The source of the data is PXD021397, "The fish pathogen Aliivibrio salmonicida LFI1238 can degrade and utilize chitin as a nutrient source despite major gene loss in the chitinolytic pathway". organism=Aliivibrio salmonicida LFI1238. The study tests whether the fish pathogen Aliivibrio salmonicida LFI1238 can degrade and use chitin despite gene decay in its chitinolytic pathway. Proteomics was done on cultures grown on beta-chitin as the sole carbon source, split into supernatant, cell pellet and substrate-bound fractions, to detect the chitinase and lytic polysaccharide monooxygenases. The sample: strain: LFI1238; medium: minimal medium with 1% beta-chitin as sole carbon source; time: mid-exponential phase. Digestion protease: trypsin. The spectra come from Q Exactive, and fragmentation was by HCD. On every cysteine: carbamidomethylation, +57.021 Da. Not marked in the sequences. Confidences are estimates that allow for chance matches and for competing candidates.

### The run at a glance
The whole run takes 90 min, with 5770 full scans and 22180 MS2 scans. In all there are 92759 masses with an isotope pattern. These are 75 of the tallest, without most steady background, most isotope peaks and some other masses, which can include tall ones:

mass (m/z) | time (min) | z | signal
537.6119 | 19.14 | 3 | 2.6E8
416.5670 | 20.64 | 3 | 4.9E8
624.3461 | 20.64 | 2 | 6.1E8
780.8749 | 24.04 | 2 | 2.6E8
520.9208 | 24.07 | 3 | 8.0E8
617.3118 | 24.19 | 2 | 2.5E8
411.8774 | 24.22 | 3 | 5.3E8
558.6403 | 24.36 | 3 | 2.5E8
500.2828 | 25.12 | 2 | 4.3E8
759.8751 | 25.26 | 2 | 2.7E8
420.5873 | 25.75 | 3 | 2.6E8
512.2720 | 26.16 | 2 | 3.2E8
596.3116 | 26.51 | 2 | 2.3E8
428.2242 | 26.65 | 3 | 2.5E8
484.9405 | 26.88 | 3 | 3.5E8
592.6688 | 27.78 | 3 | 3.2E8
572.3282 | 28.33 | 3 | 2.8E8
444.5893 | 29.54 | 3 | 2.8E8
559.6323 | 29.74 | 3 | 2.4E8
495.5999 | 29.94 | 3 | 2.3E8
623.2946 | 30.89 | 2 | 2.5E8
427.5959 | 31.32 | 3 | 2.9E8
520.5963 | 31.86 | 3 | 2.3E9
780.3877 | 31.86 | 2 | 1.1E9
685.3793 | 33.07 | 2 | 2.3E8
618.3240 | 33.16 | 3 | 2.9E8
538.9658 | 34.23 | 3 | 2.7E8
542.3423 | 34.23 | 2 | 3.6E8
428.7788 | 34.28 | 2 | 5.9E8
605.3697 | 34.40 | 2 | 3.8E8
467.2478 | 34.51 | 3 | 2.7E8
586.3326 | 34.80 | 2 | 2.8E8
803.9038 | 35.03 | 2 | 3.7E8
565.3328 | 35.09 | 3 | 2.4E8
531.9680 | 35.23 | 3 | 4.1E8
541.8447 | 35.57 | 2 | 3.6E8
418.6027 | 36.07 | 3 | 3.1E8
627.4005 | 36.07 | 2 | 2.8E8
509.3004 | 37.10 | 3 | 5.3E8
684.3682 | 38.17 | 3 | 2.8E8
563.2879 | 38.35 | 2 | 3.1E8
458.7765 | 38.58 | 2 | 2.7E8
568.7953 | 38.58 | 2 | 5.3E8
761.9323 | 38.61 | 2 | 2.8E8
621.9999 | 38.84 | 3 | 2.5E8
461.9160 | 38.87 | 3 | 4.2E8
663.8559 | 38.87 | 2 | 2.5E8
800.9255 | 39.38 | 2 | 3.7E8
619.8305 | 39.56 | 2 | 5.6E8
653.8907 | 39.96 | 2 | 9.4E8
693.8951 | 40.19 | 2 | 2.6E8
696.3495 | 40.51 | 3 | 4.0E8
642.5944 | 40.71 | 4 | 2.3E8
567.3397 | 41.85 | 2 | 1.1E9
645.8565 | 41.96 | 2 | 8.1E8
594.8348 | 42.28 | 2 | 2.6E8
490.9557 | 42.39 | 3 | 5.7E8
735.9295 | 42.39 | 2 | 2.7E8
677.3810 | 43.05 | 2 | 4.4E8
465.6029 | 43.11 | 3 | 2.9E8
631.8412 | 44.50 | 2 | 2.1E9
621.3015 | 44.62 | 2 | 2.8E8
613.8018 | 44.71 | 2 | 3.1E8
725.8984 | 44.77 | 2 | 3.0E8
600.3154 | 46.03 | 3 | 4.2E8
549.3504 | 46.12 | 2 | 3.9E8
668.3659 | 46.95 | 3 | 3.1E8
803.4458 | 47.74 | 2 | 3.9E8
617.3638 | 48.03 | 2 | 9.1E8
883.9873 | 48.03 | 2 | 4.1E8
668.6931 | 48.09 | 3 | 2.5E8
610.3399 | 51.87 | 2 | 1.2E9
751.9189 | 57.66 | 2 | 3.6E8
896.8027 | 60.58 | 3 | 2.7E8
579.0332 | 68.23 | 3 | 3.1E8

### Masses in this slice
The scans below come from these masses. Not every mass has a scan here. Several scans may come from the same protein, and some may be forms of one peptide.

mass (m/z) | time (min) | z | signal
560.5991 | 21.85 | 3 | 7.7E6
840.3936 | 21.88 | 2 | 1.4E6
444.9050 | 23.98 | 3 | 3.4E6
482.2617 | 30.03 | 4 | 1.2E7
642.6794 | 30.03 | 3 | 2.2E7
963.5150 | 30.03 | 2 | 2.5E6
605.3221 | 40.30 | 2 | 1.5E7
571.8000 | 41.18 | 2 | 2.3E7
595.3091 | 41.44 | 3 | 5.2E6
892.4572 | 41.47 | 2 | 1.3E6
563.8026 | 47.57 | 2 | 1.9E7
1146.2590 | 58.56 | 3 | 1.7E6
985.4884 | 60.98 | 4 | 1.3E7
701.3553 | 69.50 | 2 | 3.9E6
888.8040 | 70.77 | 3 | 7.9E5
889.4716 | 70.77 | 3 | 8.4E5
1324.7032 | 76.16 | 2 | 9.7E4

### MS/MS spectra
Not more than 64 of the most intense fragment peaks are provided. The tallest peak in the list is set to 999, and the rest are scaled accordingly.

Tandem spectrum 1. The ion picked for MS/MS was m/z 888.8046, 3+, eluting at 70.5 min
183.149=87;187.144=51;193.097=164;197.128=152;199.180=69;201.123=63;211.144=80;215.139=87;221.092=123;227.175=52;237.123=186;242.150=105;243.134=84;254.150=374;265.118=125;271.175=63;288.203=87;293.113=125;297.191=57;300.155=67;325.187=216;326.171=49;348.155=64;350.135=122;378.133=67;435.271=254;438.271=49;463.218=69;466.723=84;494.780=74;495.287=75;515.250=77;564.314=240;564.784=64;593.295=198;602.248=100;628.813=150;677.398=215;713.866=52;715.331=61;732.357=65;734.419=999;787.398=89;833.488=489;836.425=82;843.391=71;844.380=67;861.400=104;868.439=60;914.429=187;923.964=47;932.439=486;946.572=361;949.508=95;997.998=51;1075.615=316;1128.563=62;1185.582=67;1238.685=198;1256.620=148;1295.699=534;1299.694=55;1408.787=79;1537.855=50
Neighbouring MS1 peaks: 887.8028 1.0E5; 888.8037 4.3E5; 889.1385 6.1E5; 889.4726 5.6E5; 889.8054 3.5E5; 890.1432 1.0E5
Peak labels:
288.203 y2 +IR
435.271 y3 +F
564.314 y4 +E
677.398 y5 +L
734.419 y6 +G
833.488 y7 +V
946.572 y8 +L
1075.615 y9 +E
1238.685 y10 +Y
1295.699 y11 +G
1408.787 y12 +L
242.150 b2 +QL
732.357 b6
861.400 b7 +E
932.439 b8 +A
1128.563 b10 +PV
1185.582 b11 +G
1256.620 b12 +A
271.175 y2-NH3
325.187 b3-H2O
326.171 b3-NH3
602.248 b5-NH3
715.331 b6-NH3
843.391 b7-H2O
844.380 b7-NH3
868.439 b8-CH4SO
914.429 b8-H2O
187.144 internal LT-CO
193.097 internal GY-CO
197.128 internal PV
215.139 internal LT
221.092 internal GY
243.134 internal LE
254.150 internal PVG
265.118 internal YE-CO
293.113 internal YE
300.155 internal GLE
350.135 internal GYE
378.133 internal TEM[+15.9949]
438.271 internal PVGAL
463.218 internal LGYE
Match: QLTEM[+15.9949]LEAPVGALGYELVGLEFIR - almost certain
From: Ribosome maturation factor RimP (rimP, B6ENE0)

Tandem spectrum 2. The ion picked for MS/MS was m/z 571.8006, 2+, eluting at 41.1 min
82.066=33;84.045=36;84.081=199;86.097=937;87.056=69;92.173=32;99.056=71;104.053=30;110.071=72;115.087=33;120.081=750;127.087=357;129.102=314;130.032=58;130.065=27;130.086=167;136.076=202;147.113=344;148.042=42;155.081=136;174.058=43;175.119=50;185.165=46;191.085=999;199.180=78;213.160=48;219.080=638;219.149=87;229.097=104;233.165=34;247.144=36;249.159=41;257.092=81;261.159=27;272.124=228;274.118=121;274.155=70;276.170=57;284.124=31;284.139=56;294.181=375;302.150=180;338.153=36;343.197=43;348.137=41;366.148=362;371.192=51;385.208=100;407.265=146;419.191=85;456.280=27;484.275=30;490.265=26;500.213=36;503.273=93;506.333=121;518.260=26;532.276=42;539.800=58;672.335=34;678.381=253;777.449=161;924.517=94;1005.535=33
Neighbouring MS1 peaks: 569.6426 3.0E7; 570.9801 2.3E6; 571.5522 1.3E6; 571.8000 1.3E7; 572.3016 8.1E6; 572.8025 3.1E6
Peak labels:
147.113 y1 +K
294.181 y2 +F
407.265 y3 +L
506.333 y4 +V
678.381 y6 +GD
777.449 y7 +V
924.517 y8 +F
219.080 b2 +M[+15.9949]A
366.148 b3 +F
129.102 y1-H2O
130.086 y1-NH3
276.170 y2-H2O
155.081 b2-CH4SO
302.150 b3-CH4SO
348.137 b3-H2O
672.335 b7-CH4SO
191.085 a2
338.153 a3
539.800 prec-CH4SO++
185.165 internal VL-CO
213.160 internal VL
219.149 internal FV-CO
233.165 internal LF-CO
247.144 internal FV
261.159 internal LF
272.124 internal VGD
371.192 internal VGDV
385.208 internal GDVL
419.191 internal FVGD
84.081 immonium K-NH3
86.097 immonium L/I
104.053 immonium M
120.081 immonium F
Match: M[+15.9949]AFVGDVLFK - almost certain
From: Metallo-beta-lactamase (VSAL_I1782, B6EN56)

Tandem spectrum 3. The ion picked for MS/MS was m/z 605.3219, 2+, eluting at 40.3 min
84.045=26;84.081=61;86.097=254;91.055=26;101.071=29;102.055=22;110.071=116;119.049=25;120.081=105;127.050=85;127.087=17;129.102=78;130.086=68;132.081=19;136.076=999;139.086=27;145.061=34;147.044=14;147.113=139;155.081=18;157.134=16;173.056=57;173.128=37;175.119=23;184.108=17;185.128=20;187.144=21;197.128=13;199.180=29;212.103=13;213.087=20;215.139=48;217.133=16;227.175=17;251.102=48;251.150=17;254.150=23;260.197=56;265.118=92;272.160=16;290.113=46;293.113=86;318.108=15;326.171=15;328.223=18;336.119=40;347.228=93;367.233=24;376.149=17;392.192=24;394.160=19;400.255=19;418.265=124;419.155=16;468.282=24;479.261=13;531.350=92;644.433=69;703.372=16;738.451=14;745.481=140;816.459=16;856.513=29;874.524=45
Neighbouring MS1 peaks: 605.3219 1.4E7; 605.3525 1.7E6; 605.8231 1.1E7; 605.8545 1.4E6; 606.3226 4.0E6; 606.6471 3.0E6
Peak labels:
147.113 y1 +K
260.197 y2 +I
347.228 y3 +S
418.265 y4 +A
531.350 y5 +I
644.433 y6 +L
745.481 y7 +T
874.524 y8 +E
173.056 b2 +GD
336.119 b3 +Y
129.102 y1-H2O
130.086 y1-NH3
400.255 y4-H2O
856.513 y8-H2O
318.108 b3-H2O
145.061 a2
157.134 internal IA-CO
185.128 internal IA
187.144 internal TL-CO
197.128 internal TL-H2O
199.180 internal LI-CO
215.139 internal TL
227.175 internal LI
254.150 internal IAS-H2O
265.118 internal YE-CO
272.160 internal IAS
293.113 internal YE
328.223 internal TLI
376.149 internal YET-H2O
394.160 internal YET
84.045 immonium E-H2O
84.081 immonium K-NH3
86.097 immonium L/I
102.055 immonium E
136.076 immonium Y
Match: GDYETLIASIK - almost certain
From: Metallo-beta-lactamase (VSAL_I1782, B6EN56)

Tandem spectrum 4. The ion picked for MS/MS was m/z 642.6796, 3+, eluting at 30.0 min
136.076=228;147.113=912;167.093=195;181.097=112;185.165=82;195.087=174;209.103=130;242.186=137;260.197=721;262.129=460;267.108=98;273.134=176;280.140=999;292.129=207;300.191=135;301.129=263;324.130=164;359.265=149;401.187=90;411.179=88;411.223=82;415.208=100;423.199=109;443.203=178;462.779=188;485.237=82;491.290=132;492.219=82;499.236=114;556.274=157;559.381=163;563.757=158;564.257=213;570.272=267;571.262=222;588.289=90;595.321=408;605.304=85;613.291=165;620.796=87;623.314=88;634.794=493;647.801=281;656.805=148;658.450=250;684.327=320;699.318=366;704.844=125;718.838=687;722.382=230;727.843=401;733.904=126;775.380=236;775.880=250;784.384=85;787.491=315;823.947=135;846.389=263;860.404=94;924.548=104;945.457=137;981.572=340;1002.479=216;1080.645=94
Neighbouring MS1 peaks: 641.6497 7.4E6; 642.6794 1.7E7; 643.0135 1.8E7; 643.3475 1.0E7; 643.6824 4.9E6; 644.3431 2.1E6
Peak labels:
147.113 y1 +K
260.197 y2 +L
359.265 y3 +V
559.381 y5 +SL
658.450 y6 +V
787.491 y7 +E
924.548 y8 +H
462.779 y8++
981.572 y9 +G
491.290 y9++
1080.645 y10 +V
823.947 y14++
595.321 y15+++ +H
280.140 b3 +AAH
443.203 b4 +Y
571.262 b5 +Q
699.318 b6 +Q
846.389 b7 +F
945.457 b8 +V
1002.479 b9 +G
570.272 b10++ +H
634.794 b11++ +E
684.327 b12++ +V
727.843 b13++ +S
784.384 b14++ +L
242.186 y2-H2O
733.904 y13-NH3++
262.129 b3-H2O
718.838 b13-H2O++
775.380 b14-H2O++
415.208 a4
167.093 internal GH-CO
195.087 internal GH
209.103 internal AH
267.108 internal HE
273.134 internal HY-CO
292.129 internal YQ
300.191 internal VSL
301.129 internal HY
324.130 internal GHE
423.199 internal VGHE
136.076 immonium Y
775.880 b14-H2O++ isotope
Match: AAHYQQFVGHEVSLVLK - almost certain
From: Ribosome maturation factor RimP (rimP, B6ENE0)

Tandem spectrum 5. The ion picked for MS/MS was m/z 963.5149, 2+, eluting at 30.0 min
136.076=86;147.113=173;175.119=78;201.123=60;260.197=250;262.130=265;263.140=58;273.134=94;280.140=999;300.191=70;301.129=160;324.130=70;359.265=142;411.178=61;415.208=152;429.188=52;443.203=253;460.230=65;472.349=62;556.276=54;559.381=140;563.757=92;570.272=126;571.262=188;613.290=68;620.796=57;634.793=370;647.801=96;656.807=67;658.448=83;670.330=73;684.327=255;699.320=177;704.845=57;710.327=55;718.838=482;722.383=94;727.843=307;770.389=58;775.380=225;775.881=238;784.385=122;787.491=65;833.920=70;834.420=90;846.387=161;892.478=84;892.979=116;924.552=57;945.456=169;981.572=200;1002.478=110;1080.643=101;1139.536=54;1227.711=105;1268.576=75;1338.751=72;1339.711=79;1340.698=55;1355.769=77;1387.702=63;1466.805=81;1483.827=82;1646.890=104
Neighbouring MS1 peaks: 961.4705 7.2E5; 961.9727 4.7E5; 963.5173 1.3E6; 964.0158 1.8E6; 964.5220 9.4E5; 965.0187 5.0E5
Same neutral mass as scan 4, in a different charge state and at about the same time. Shared peaks include scan 4's y2, y3, y5, y6, y7, y8, y9 and y10.
Peak labels:
147.113 y1 +K
260.197 y2 +L
359.265 y3 +V
472.349 y4 +L
559.381 y5 +S
658.448 y6 +V
787.491 y7 +E
924.552 y8 +H
981.572 y9 +G
1080.643 y10 +V
1227.711 y11 +F
1355.769 y12 +Q
1483.827 y13 +Q
1646.890 y14 +Y
892.478 y15++ +H
280.140 b3 +AAH
443.203 b4 +Y
571.262 b5 +Q
699.320 b6 +Q
846.387 b7 +F
945.456 b8 +V
1002.478 b9 +G
1139.536 b10 +H
570.272 b10++
1268.576 b11 +E
634.793 b11++
684.327 b12++ +V
727.843 b13++ +S
784.385 b14++ +L
833.920 b15++ +V
1338.751 y12-NH3
1466.805 y13-NH3
262.130 b3-H2O
718.838 b13-H2O++
775.380 b14-H2O++
415.208 a4
201.123 internal SL
273.134 internal HY-CO
300.191 internal VSL
301.129 internal HY
324.130 internal GHE
429.188 internal HYQ
136.076 immonium Y
775.881 b14-H2O++ isotope
834.420 b15++ isotope
892.979 y15++ isotope
Match: AAHYQQFVGHEVSLVLK - almost certain
From: Ribosome maturation factor RimP (rimP, B6ENE0)

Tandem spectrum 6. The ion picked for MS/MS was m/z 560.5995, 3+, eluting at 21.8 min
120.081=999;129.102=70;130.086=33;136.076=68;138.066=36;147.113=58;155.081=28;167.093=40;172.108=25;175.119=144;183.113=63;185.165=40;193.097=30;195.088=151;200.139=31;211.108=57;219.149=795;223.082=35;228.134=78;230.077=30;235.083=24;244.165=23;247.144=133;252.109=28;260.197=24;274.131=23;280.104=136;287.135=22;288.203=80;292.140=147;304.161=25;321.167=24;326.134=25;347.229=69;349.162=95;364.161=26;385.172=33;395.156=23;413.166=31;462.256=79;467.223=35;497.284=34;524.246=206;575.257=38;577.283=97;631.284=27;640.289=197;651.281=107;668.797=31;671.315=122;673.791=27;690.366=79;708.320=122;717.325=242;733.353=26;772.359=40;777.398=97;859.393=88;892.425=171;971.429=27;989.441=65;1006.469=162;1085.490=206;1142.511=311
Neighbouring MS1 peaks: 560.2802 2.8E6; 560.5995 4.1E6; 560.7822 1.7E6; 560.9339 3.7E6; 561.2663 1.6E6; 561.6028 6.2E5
Peak labels:
175.119 y1 +R
304.161 y2 +E
467.223 y3 +Y
524.246 y4 +G
671.315 y5 +F
772.359 y6 +T
859.393 y7 +S
1085.490 y9 +PE
1142.511 y10 +G
640.289 y11++ +H
668.797 y12++ +G
717.325 y13++ +P
247.144 b2 +FV
287.135 y2-NH3
631.284 y11-H2O++
708.320 y13-H2O++
577.283 b6-H2O
219.149 a2
155.081 internal PG
167.093 internal GH-CO
195.088 internal GH
252.109 internal GHG
292.140 internal PGH
349.162 internal PGHG
575.257 internal PGHGPE
120.081 immonium F
136.076 immonium Y
Match: FVPGHGPESTFGYER - almost certain
From: Metallo-beta-lactamase (VSAL_I1782, B6EN56)

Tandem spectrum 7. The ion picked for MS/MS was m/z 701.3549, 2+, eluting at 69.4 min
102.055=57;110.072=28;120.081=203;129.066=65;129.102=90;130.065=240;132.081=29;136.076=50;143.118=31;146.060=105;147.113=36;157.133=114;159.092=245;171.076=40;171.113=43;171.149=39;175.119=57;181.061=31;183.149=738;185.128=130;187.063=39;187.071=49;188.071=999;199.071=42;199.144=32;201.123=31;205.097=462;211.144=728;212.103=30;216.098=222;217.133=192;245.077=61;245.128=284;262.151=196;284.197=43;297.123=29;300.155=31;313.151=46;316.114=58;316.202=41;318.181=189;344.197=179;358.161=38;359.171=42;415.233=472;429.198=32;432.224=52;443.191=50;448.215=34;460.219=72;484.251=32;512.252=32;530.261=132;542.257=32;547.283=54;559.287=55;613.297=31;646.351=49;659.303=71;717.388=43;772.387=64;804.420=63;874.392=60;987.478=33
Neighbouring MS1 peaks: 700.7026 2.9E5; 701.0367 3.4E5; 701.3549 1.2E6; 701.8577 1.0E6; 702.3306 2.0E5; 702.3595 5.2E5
Peak labels:
205.097 y1 +W
318.181 y2 +L
415.233 y3 +P
772.387 y6 +DEL
216.098 b2 +TN
313.151 b3 +P
460.219 b4 +F
559.287 b5 +V
874.392 b8 +ADE
987.478 b9 +L
199.071 b2-NH3
443.191 b4-NH3
542.257 b5-NH3
613.297 b6-NH3
432.224 a4
316.114 internal ADE
344.197 internal PFV
358.161 internal DEL
359.171 internal NPF
429.198 internal ADEL
530.261 internal PFVAD
659.303 internal PFVADE
102.055 immonium E
120.081 immonium F
159.092 immonium W
Match: TNPFVADELPLW - almost certain
From: Metallo-beta-lactamase (VSAL_I1782, B6EN56)
Probably co-isolated: AIVAEVNEAASGALSAVVADSR [z=3] - y1 175.119, b2 185.128, y2 262.151, b3 284.197, y4 448.215, y5 547.283, y6 646.351, y7 717.388, y8 804.420

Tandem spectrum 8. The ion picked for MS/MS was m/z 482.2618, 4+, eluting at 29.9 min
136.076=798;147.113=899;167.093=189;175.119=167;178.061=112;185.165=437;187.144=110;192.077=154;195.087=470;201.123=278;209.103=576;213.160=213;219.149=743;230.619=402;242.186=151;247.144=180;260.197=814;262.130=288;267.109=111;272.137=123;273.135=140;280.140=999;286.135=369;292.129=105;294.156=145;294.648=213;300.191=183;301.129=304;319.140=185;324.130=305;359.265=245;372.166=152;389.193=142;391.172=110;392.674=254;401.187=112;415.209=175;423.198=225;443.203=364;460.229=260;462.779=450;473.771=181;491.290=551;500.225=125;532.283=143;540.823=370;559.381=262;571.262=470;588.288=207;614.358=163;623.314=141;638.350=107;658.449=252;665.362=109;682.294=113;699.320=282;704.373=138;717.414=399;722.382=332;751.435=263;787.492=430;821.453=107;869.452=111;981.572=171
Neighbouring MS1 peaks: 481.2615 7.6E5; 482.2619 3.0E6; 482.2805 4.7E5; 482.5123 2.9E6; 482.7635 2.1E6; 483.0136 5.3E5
The same neutral mass as scan 4, at another charge and at about the same time. Recurring here: that scan's y2, y3, y5, y6, y7, y8++, y9 and y9++.
Peak labels:
147.113 y1 +K
260.197 y2 +L
359.265 y3 +V
559.381 y5 +SL
658.449 y6 +V
787.492 y7 +E
462.779 y8++ +H
981.572 y9 +G
491.290 y9++
540.823 y10++ +V
614.358 y11++ +F
280.140 b3 +AAH
443.203 b4 +Y
571.262 b5 +Q
286.135 b5++
699.320 b6 +Q
242.186 y2-H2O
262.130 b3-H2O
682.294 b6-NH3
415.209 a4
167.093 internal GH-CO
185.165 internal LV-CO
195.087 internal GH
201.123 internal SL
209.103 internal AH
213.160 internal LV
219.149 internal FV-CO
247.144 internal FV
267.109 internal HE
273.135 internal HY-CO
292.129 internal YQ
294.156 internal VGH
300.191 internal VSL
301.129 internal HY
324.130 internal GHE
372.166 internal AHY
423.198 internal VGHE
500.225 internal AHYQ
136.076 immonium Y
Match: AAHYQQFVGHEVSLVLK - almost certain
From: Ribosome maturation factor RimP (rimP, B6ENE0)

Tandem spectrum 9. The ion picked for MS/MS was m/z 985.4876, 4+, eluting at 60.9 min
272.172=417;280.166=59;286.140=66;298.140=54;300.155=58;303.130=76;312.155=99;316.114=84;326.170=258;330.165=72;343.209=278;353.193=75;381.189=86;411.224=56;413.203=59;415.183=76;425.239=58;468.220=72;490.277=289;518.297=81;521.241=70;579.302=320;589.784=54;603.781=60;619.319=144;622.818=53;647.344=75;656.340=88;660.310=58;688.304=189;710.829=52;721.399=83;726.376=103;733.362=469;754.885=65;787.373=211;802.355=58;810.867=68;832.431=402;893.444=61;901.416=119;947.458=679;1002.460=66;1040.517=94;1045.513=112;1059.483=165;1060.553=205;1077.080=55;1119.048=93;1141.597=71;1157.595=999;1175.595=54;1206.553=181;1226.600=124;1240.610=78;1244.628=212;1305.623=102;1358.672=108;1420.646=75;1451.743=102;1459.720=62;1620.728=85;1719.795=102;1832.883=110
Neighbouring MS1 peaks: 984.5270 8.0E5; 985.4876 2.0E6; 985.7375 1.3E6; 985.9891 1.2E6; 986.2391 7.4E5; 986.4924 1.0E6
Peak labels:
272.172 y2 +PR
343.209 y3 +A
490.277 y4 +F
619.319 y5 +E
733.362 y6 +N
832.431 y7 +V
947.458 y8 +D
1157.595 y10 +PI
579.302 y10++
1244.628 y11 +S
622.818 y11++
1358.672 y12 +N
1459.720 y13 +T
381.189 b4
468.220 b5 +S
688.304 b7 +GY
787.373 b8 +V
901.416 b9 +N
1002.460 b10 +T
1059.483 b11 +G
1206.553 b12 +F
603.781 b12++
1305.623 b13 +V
1420.646 b14 +D
710.829 b14++
1620.728 b16 +AE
810.867 b16++
1719.795 b17 +V
1832.883 b18 +L
1045.513 b20++ +KE
1119.048 b21++ +F
1175.595 b22++ +L
521.241 b11-H2O++
802.355 b16-NH3++
353.193 a4
660.310 a7
286.140 internal VDA
300.155 internal AEV
303.130 internal TNS
316.114 internal DAE
326.170 internal PID
413.203 internal SPID
415.183 internal VDAE
425.239 internal PIDV
518.297 internal LKEF
Match: VSGHSGYVNTGFVDAEVLKEFLETNSPIDVNEFAPR via the M+1 peak - highly likely
From: 5'-nucleotidase (nutA, B6EHI5)

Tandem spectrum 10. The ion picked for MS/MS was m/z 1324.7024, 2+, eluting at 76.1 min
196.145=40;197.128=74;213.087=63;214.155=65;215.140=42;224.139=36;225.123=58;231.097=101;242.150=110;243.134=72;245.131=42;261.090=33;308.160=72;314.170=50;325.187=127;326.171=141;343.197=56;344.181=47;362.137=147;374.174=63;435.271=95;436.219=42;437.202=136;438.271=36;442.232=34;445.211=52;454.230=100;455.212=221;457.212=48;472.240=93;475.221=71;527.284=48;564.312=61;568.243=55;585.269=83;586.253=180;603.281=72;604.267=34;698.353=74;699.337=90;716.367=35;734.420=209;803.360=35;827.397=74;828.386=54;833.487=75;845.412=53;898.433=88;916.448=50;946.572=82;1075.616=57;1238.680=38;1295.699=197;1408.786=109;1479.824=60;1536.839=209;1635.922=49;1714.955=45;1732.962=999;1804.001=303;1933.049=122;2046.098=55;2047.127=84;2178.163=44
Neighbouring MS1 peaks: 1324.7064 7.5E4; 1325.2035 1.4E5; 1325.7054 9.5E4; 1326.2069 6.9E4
Compared with scan 1, the neutral mass is about 16.00 Da lighter. Recurring here: that scan's y4, y6, y7, y8, y9, y10, y11 and y12. Moved by the same mass: that scan's b6 to 716.367, b7 to 845.412, b8 to 916.448.
Peak labels:
435.271 y3 +FIR
564.312 y4 +E
734.420 y6 +GL
833.487 y7 +V
946.572 y8 +L
1075.616 y9 +E
1238.680 y10 +Y
1295.699 y11 +G
1408.786 y12 +L
1479.824 y13 +A
1536.839 y14 +G
1635.922 y15 +V
1732.962 y16 +P
1804.001 y17 +A
1933.049 y18 +E
242.150 b2 +QL
343.197 b3 +T
472.240 b4 +E
603.281 b5 +M
716.367 b6 +L
845.412 b7 +E
916.448 b8 +A
1714.955 y16-H2O
224.139 b2-H2O
225.123 b2-NH3
325.187 b3-H2O
326.171 b3-NH3
454.230 b4-H2O
455.212 b4-NH3
585.269 b5-H2O
586.253 b5-NH3
698.353 b6-H2O
699.337 b6-NH3
827.397 b7-H2O
828.386 b7-NH3
898.433 b8-H2O
214.155 a2
197.128 internal PV
213.087 internal TE-H2O
215.140 internal LT
231.097 internal TE
243.134 internal LE
245.131 internal ML
261.090 internal EM
314.170 internal LEA
344.181 internal LTE
362.137 internal TEM
374.174 internal EML
438.271 internal PVGAL
445.211 internal MLEA
475.221 internal LTEM
Match: QLTEMLEAPVGALGYELVGLEFIR - almost certain
From: Ribosome maturation factor RimP (rimP, B6ENE0)

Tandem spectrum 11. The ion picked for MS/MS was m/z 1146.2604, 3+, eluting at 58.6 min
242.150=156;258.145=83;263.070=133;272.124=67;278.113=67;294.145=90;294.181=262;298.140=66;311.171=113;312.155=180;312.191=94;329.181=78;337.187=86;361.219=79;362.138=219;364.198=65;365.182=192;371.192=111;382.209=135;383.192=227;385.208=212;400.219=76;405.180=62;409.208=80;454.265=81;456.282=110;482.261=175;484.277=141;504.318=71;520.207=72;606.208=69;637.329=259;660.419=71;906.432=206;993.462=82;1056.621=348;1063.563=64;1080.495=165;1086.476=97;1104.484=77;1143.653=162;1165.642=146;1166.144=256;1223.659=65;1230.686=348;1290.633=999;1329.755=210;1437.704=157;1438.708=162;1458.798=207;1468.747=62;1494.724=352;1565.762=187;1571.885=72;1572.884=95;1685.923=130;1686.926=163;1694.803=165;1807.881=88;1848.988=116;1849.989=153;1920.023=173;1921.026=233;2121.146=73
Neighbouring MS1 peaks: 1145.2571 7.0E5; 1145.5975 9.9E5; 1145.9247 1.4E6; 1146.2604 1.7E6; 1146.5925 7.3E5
Peak labels:
294.181 y2 +FK
504.318 y4 +PL
660.419 y5 +R
1056.621 y9
1143.653 y10 +S
1230.686 y11 +S
1329.755 y12 +V
1458.798 y13 +E
1571.885 y14 +L
1685.923 y15 +N
1848.988 y16 +Y
1920.023 y17 +A
1165.642 y21++
242.150 b2 +QI
329.181 b3 +S
400.219 b4 +A
1104.484 b10
311.171 b3-H2O
312.155 b3-NH3
382.209 b4-H2O
383.192 b4-NH3
482.261 b5-NH3
1086.476 b10-H2O
258.145 internal SAV
272.124 internal SSP
312.191 internal PIT
362.138 internal VM[+15.9949]D
371.192 internal VSSP
405.180 internal SAVM[+15.9949]
1166.144 y21++ isotope
1572.884 y14 isotope
1686.926 y15 isotope
1849.989 y16 isotope
1921.026 y17 isotope
Match: QISAVM[+15.9949]DVEDPITVAYNLEVSSPGLERPLFK via the M+3 peak - almost certain
From: Ribosome maturation factor RimP (rimP, B6ENE0)

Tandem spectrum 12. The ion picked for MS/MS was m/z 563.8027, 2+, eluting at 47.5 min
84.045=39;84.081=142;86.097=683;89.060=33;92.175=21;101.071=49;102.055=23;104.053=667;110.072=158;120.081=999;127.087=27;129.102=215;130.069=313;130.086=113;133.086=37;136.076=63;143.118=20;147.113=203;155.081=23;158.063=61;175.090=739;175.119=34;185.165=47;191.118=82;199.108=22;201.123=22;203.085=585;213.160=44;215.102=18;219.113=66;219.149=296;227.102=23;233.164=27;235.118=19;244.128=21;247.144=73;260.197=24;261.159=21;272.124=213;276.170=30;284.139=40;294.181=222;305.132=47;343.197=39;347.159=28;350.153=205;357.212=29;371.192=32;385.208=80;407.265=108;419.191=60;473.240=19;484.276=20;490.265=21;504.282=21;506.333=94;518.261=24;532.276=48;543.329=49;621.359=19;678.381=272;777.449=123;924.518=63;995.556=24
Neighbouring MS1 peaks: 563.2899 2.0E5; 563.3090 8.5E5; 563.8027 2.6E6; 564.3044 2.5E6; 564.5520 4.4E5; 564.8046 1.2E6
Relative to scan 2, the neutral mass is about 16.00 Da lighter. The peaks in common include that scan's y1, y2, y3, y4, y6, y7 and y8. Shifted by that mass: scan 2's b2 to 203.085, b3 to 350.153.
Peak labels:
147.113 y1 +K
294.181 y2 +F
407.265 y3 +L
506.333 y4 +V
621.359 y5 +D
678.381 y6 +G
777.449 y7 +V
924.518 y8 +F
995.556 y9 +A
203.085 b2 +MA
350.153 b3 +F
129.102 y1-H2O
130.086 y1-NH3
276.170 y2-H2O
175.090 a2
185.165 internal VL-CO
191.118 internal AF-CO
213.160 internal VL
215.102 internal DV
219.113 internal AF
219.149 internal FV-CO
233.164 internal LF-CO
247.144 internal FV
261.159 internal LF
272.124 internal VGD
371.192 internal VGDV
385.208 internal GDVL
419.191 internal FVGD
84.081 immonium K-NH3
86.097 immonium L/I
104.053 immonium M
120.081 immonium F
Match: MAFVGDVLFK - almost certain
From: Metallo-beta-lactamase (VSAL_I1782, B6EN56)

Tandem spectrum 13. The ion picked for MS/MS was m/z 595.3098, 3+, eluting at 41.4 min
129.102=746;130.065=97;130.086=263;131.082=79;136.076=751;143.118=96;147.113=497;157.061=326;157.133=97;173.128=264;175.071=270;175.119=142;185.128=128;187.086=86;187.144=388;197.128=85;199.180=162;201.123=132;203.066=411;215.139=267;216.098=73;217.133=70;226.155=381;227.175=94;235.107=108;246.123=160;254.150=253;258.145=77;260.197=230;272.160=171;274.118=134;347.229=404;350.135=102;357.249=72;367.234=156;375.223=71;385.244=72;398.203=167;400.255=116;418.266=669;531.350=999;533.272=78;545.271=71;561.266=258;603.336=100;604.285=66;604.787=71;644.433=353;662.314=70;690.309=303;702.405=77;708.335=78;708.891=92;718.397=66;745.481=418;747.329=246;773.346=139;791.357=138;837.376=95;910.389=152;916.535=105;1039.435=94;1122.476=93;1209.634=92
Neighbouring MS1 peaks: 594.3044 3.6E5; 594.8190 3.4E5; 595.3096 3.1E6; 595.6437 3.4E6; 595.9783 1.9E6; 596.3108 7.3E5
Relative to scan 3, the neutral mass is about 574.28 Da heavier. The peaks in common include that scan's y1, y2, y3, y4, y5, y6 and y7. Moved by the same mass: that scan's b2 to 747.329 (b7 here), b3 to 910.389 (b8 here).
Peak labels:
147.113 y1 +K
260.197 y2 +I
347.229 y3 +S
418.266 y4 +A
531.350 y5 +I
644.433 y6 +L
745.481 y7 +T
1209.634 y11
203.066 b2 +SD
350.135 b3 +F
747.329 b7
910.389 b8 +Y
1039.435 b9 +E
129.102 y1-H2O
130.086 y1-NH3
400.255 y4-H2O
201.123 y4-NH3++
708.891 y13-H2O++
1122.476 b10-H2O
175.071 a2
157.133 internal IA-CO
185.128 internal IA
187.144 internal TL-CO
197.128 internal TL-H2O
199.180 internal LI-CO
215.139 internal TL
226.155 internal PK
227.175 internal LI
254.150 internal IAS-H2O
272.160 internal IAS
385.244 internal LIAS
398.203 internal PKGD
561.266 internal PKGDY
690.309 internal PKGDYE
136.076 immonium Y
Match: SDFPKGDYETLIASIK - almost certain
From: Metallo-beta-lactamase (VSAL_I1782, B6EN56)

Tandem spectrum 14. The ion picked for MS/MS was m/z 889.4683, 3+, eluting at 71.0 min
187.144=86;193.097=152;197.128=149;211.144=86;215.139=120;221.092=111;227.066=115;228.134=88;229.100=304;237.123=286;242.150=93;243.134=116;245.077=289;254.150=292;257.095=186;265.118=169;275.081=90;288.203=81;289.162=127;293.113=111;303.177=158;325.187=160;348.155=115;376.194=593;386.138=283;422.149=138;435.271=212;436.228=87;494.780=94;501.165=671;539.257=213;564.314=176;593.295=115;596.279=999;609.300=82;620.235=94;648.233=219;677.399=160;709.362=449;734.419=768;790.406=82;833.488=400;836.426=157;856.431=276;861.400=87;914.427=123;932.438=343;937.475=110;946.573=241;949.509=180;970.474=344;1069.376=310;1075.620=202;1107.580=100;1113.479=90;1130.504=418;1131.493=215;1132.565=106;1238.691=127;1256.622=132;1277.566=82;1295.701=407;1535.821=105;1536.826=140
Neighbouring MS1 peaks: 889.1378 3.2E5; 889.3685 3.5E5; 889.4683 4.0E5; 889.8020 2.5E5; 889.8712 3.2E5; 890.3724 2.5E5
Peak labels:
288.203 y2 +IR
435.271 y3 +F
564.314 y4 +E
677.399 y5 +L
734.419 y6 +G
833.488 y7 +V
946.573 y8 +L
1075.620 y9 +E
1295.701 y11 +GY
242.150 b2 +QL
861.400 b7
932.438 b8 +A
1256.622 b12
325.187 b3-H2O
914.427 b8-H2O
228.134 internal VGA
254.150 internal PVG
Match: QLTEM[+15.9949]LEAPVGALGYELVGLEFIR via the M+2 peak - almost certain
From: Ribosome maturation factor RimP (rimP, B6ENE0)

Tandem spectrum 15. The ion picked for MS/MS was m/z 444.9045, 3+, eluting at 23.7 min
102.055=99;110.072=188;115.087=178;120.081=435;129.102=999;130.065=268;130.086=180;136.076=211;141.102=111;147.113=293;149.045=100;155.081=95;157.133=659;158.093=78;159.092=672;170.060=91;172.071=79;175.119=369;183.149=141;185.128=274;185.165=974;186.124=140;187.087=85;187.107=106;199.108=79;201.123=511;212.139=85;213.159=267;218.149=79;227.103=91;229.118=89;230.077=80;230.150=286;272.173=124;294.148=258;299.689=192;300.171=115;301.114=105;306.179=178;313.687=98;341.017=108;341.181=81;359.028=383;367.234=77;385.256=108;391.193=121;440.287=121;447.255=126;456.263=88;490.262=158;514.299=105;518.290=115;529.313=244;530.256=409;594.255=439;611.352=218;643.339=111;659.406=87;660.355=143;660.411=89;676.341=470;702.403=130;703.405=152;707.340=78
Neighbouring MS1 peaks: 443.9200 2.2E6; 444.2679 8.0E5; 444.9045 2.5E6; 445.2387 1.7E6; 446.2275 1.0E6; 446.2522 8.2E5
Peak labels:
147.113 y1 +K
294.148 y2 +M[+15.9949]
594.255 y5 +GNE
707.340 y6 +L
230.150 b2 +TK
529.313 b4 +LW
313.687 b5++ +P
129.102 y1-H2O
130.086 y1-NH3
530.256 y5-CH4SO
643.339 y6-CH4SO
212.139 b2-H2O
301.114 internal GNE
102.055 immonium E
159.092 immonium W
Match: TKLWPLGNEM[+15.9949]K - almost certain
From: Metallo-beta-lactamase (VSAL_I1782, B6EN56)

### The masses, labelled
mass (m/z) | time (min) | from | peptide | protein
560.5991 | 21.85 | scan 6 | FVPGHGPESTFGYER | Metallo-beta-lactamase (B6EN56)
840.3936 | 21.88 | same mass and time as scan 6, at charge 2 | FVPGHGPESTFGYER | Metallo-beta-lactamase (B6EN56)
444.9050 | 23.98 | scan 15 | TKLWPLGNEM[+15.9949]K | Metallo-beta-lactamase (B6EN56)
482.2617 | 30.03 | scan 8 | AAHYQQFVGHEVSLVLK | rimP
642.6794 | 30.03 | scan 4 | AAHYQQFVGHEVSLVLK | rimP
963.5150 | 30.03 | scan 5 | AAHYQQFVGHEVSLVLK | rimP
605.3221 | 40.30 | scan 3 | GDYETLIASIK | Metallo-beta-lactamase (B6EN56)
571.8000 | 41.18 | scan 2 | M[+15.9949]AFVGDVLFK | Metallo-beta-lactamase (B6EN56)
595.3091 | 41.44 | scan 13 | SDFPKGDYETLIASIK | Metallo-beta-lactamase (B6EN56)
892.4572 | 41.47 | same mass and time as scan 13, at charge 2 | SDFPKGDYETLIASIK | Metallo-beta-lactamase (B6EN56)
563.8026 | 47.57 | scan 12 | MAFVGDVLFK | Metallo-beta-lactamase (B6EN56)
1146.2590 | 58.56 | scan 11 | QISAVM[+15.9949]DVEDPITVAYNLEVSSPGLERPLFK via the M+3 peak | rimP
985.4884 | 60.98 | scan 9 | VSGHSGYVNTGFVDAEVLKEFLETNSPIDVNEFAPR via the M+1 peak | nutA
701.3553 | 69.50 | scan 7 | TNPFVADELPLW | Metallo-beta-lactamase (B6EN56)
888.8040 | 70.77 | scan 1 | QLTEM[+15.9949]LEAPVGALGYELVGLEFIR | rimP
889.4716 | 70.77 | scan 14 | QLTEM[+15.9949]LEAPVGALGYELVGLEFIR via the M+2 peak | rimP
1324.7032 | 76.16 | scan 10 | QLTEMLEAPVGALGYELVGLEFIR | rimP

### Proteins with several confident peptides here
- Scans 1, 4, 5, 8, 10, 11 and 14: 3 peptides of Ribosome maturation factor RimP (rimP, B6ENE0). These scans cover residues 7-30 and 58-105 of its 151 residues.
- Scans 2, 3, 6, 7, 12, 13 and 15: 6 peptides of Metallo-beta-lactamase (VSAL_I1782, B6EN56). These scans cover residues 148-157, 163-204 and 206-217 of its 217 residues.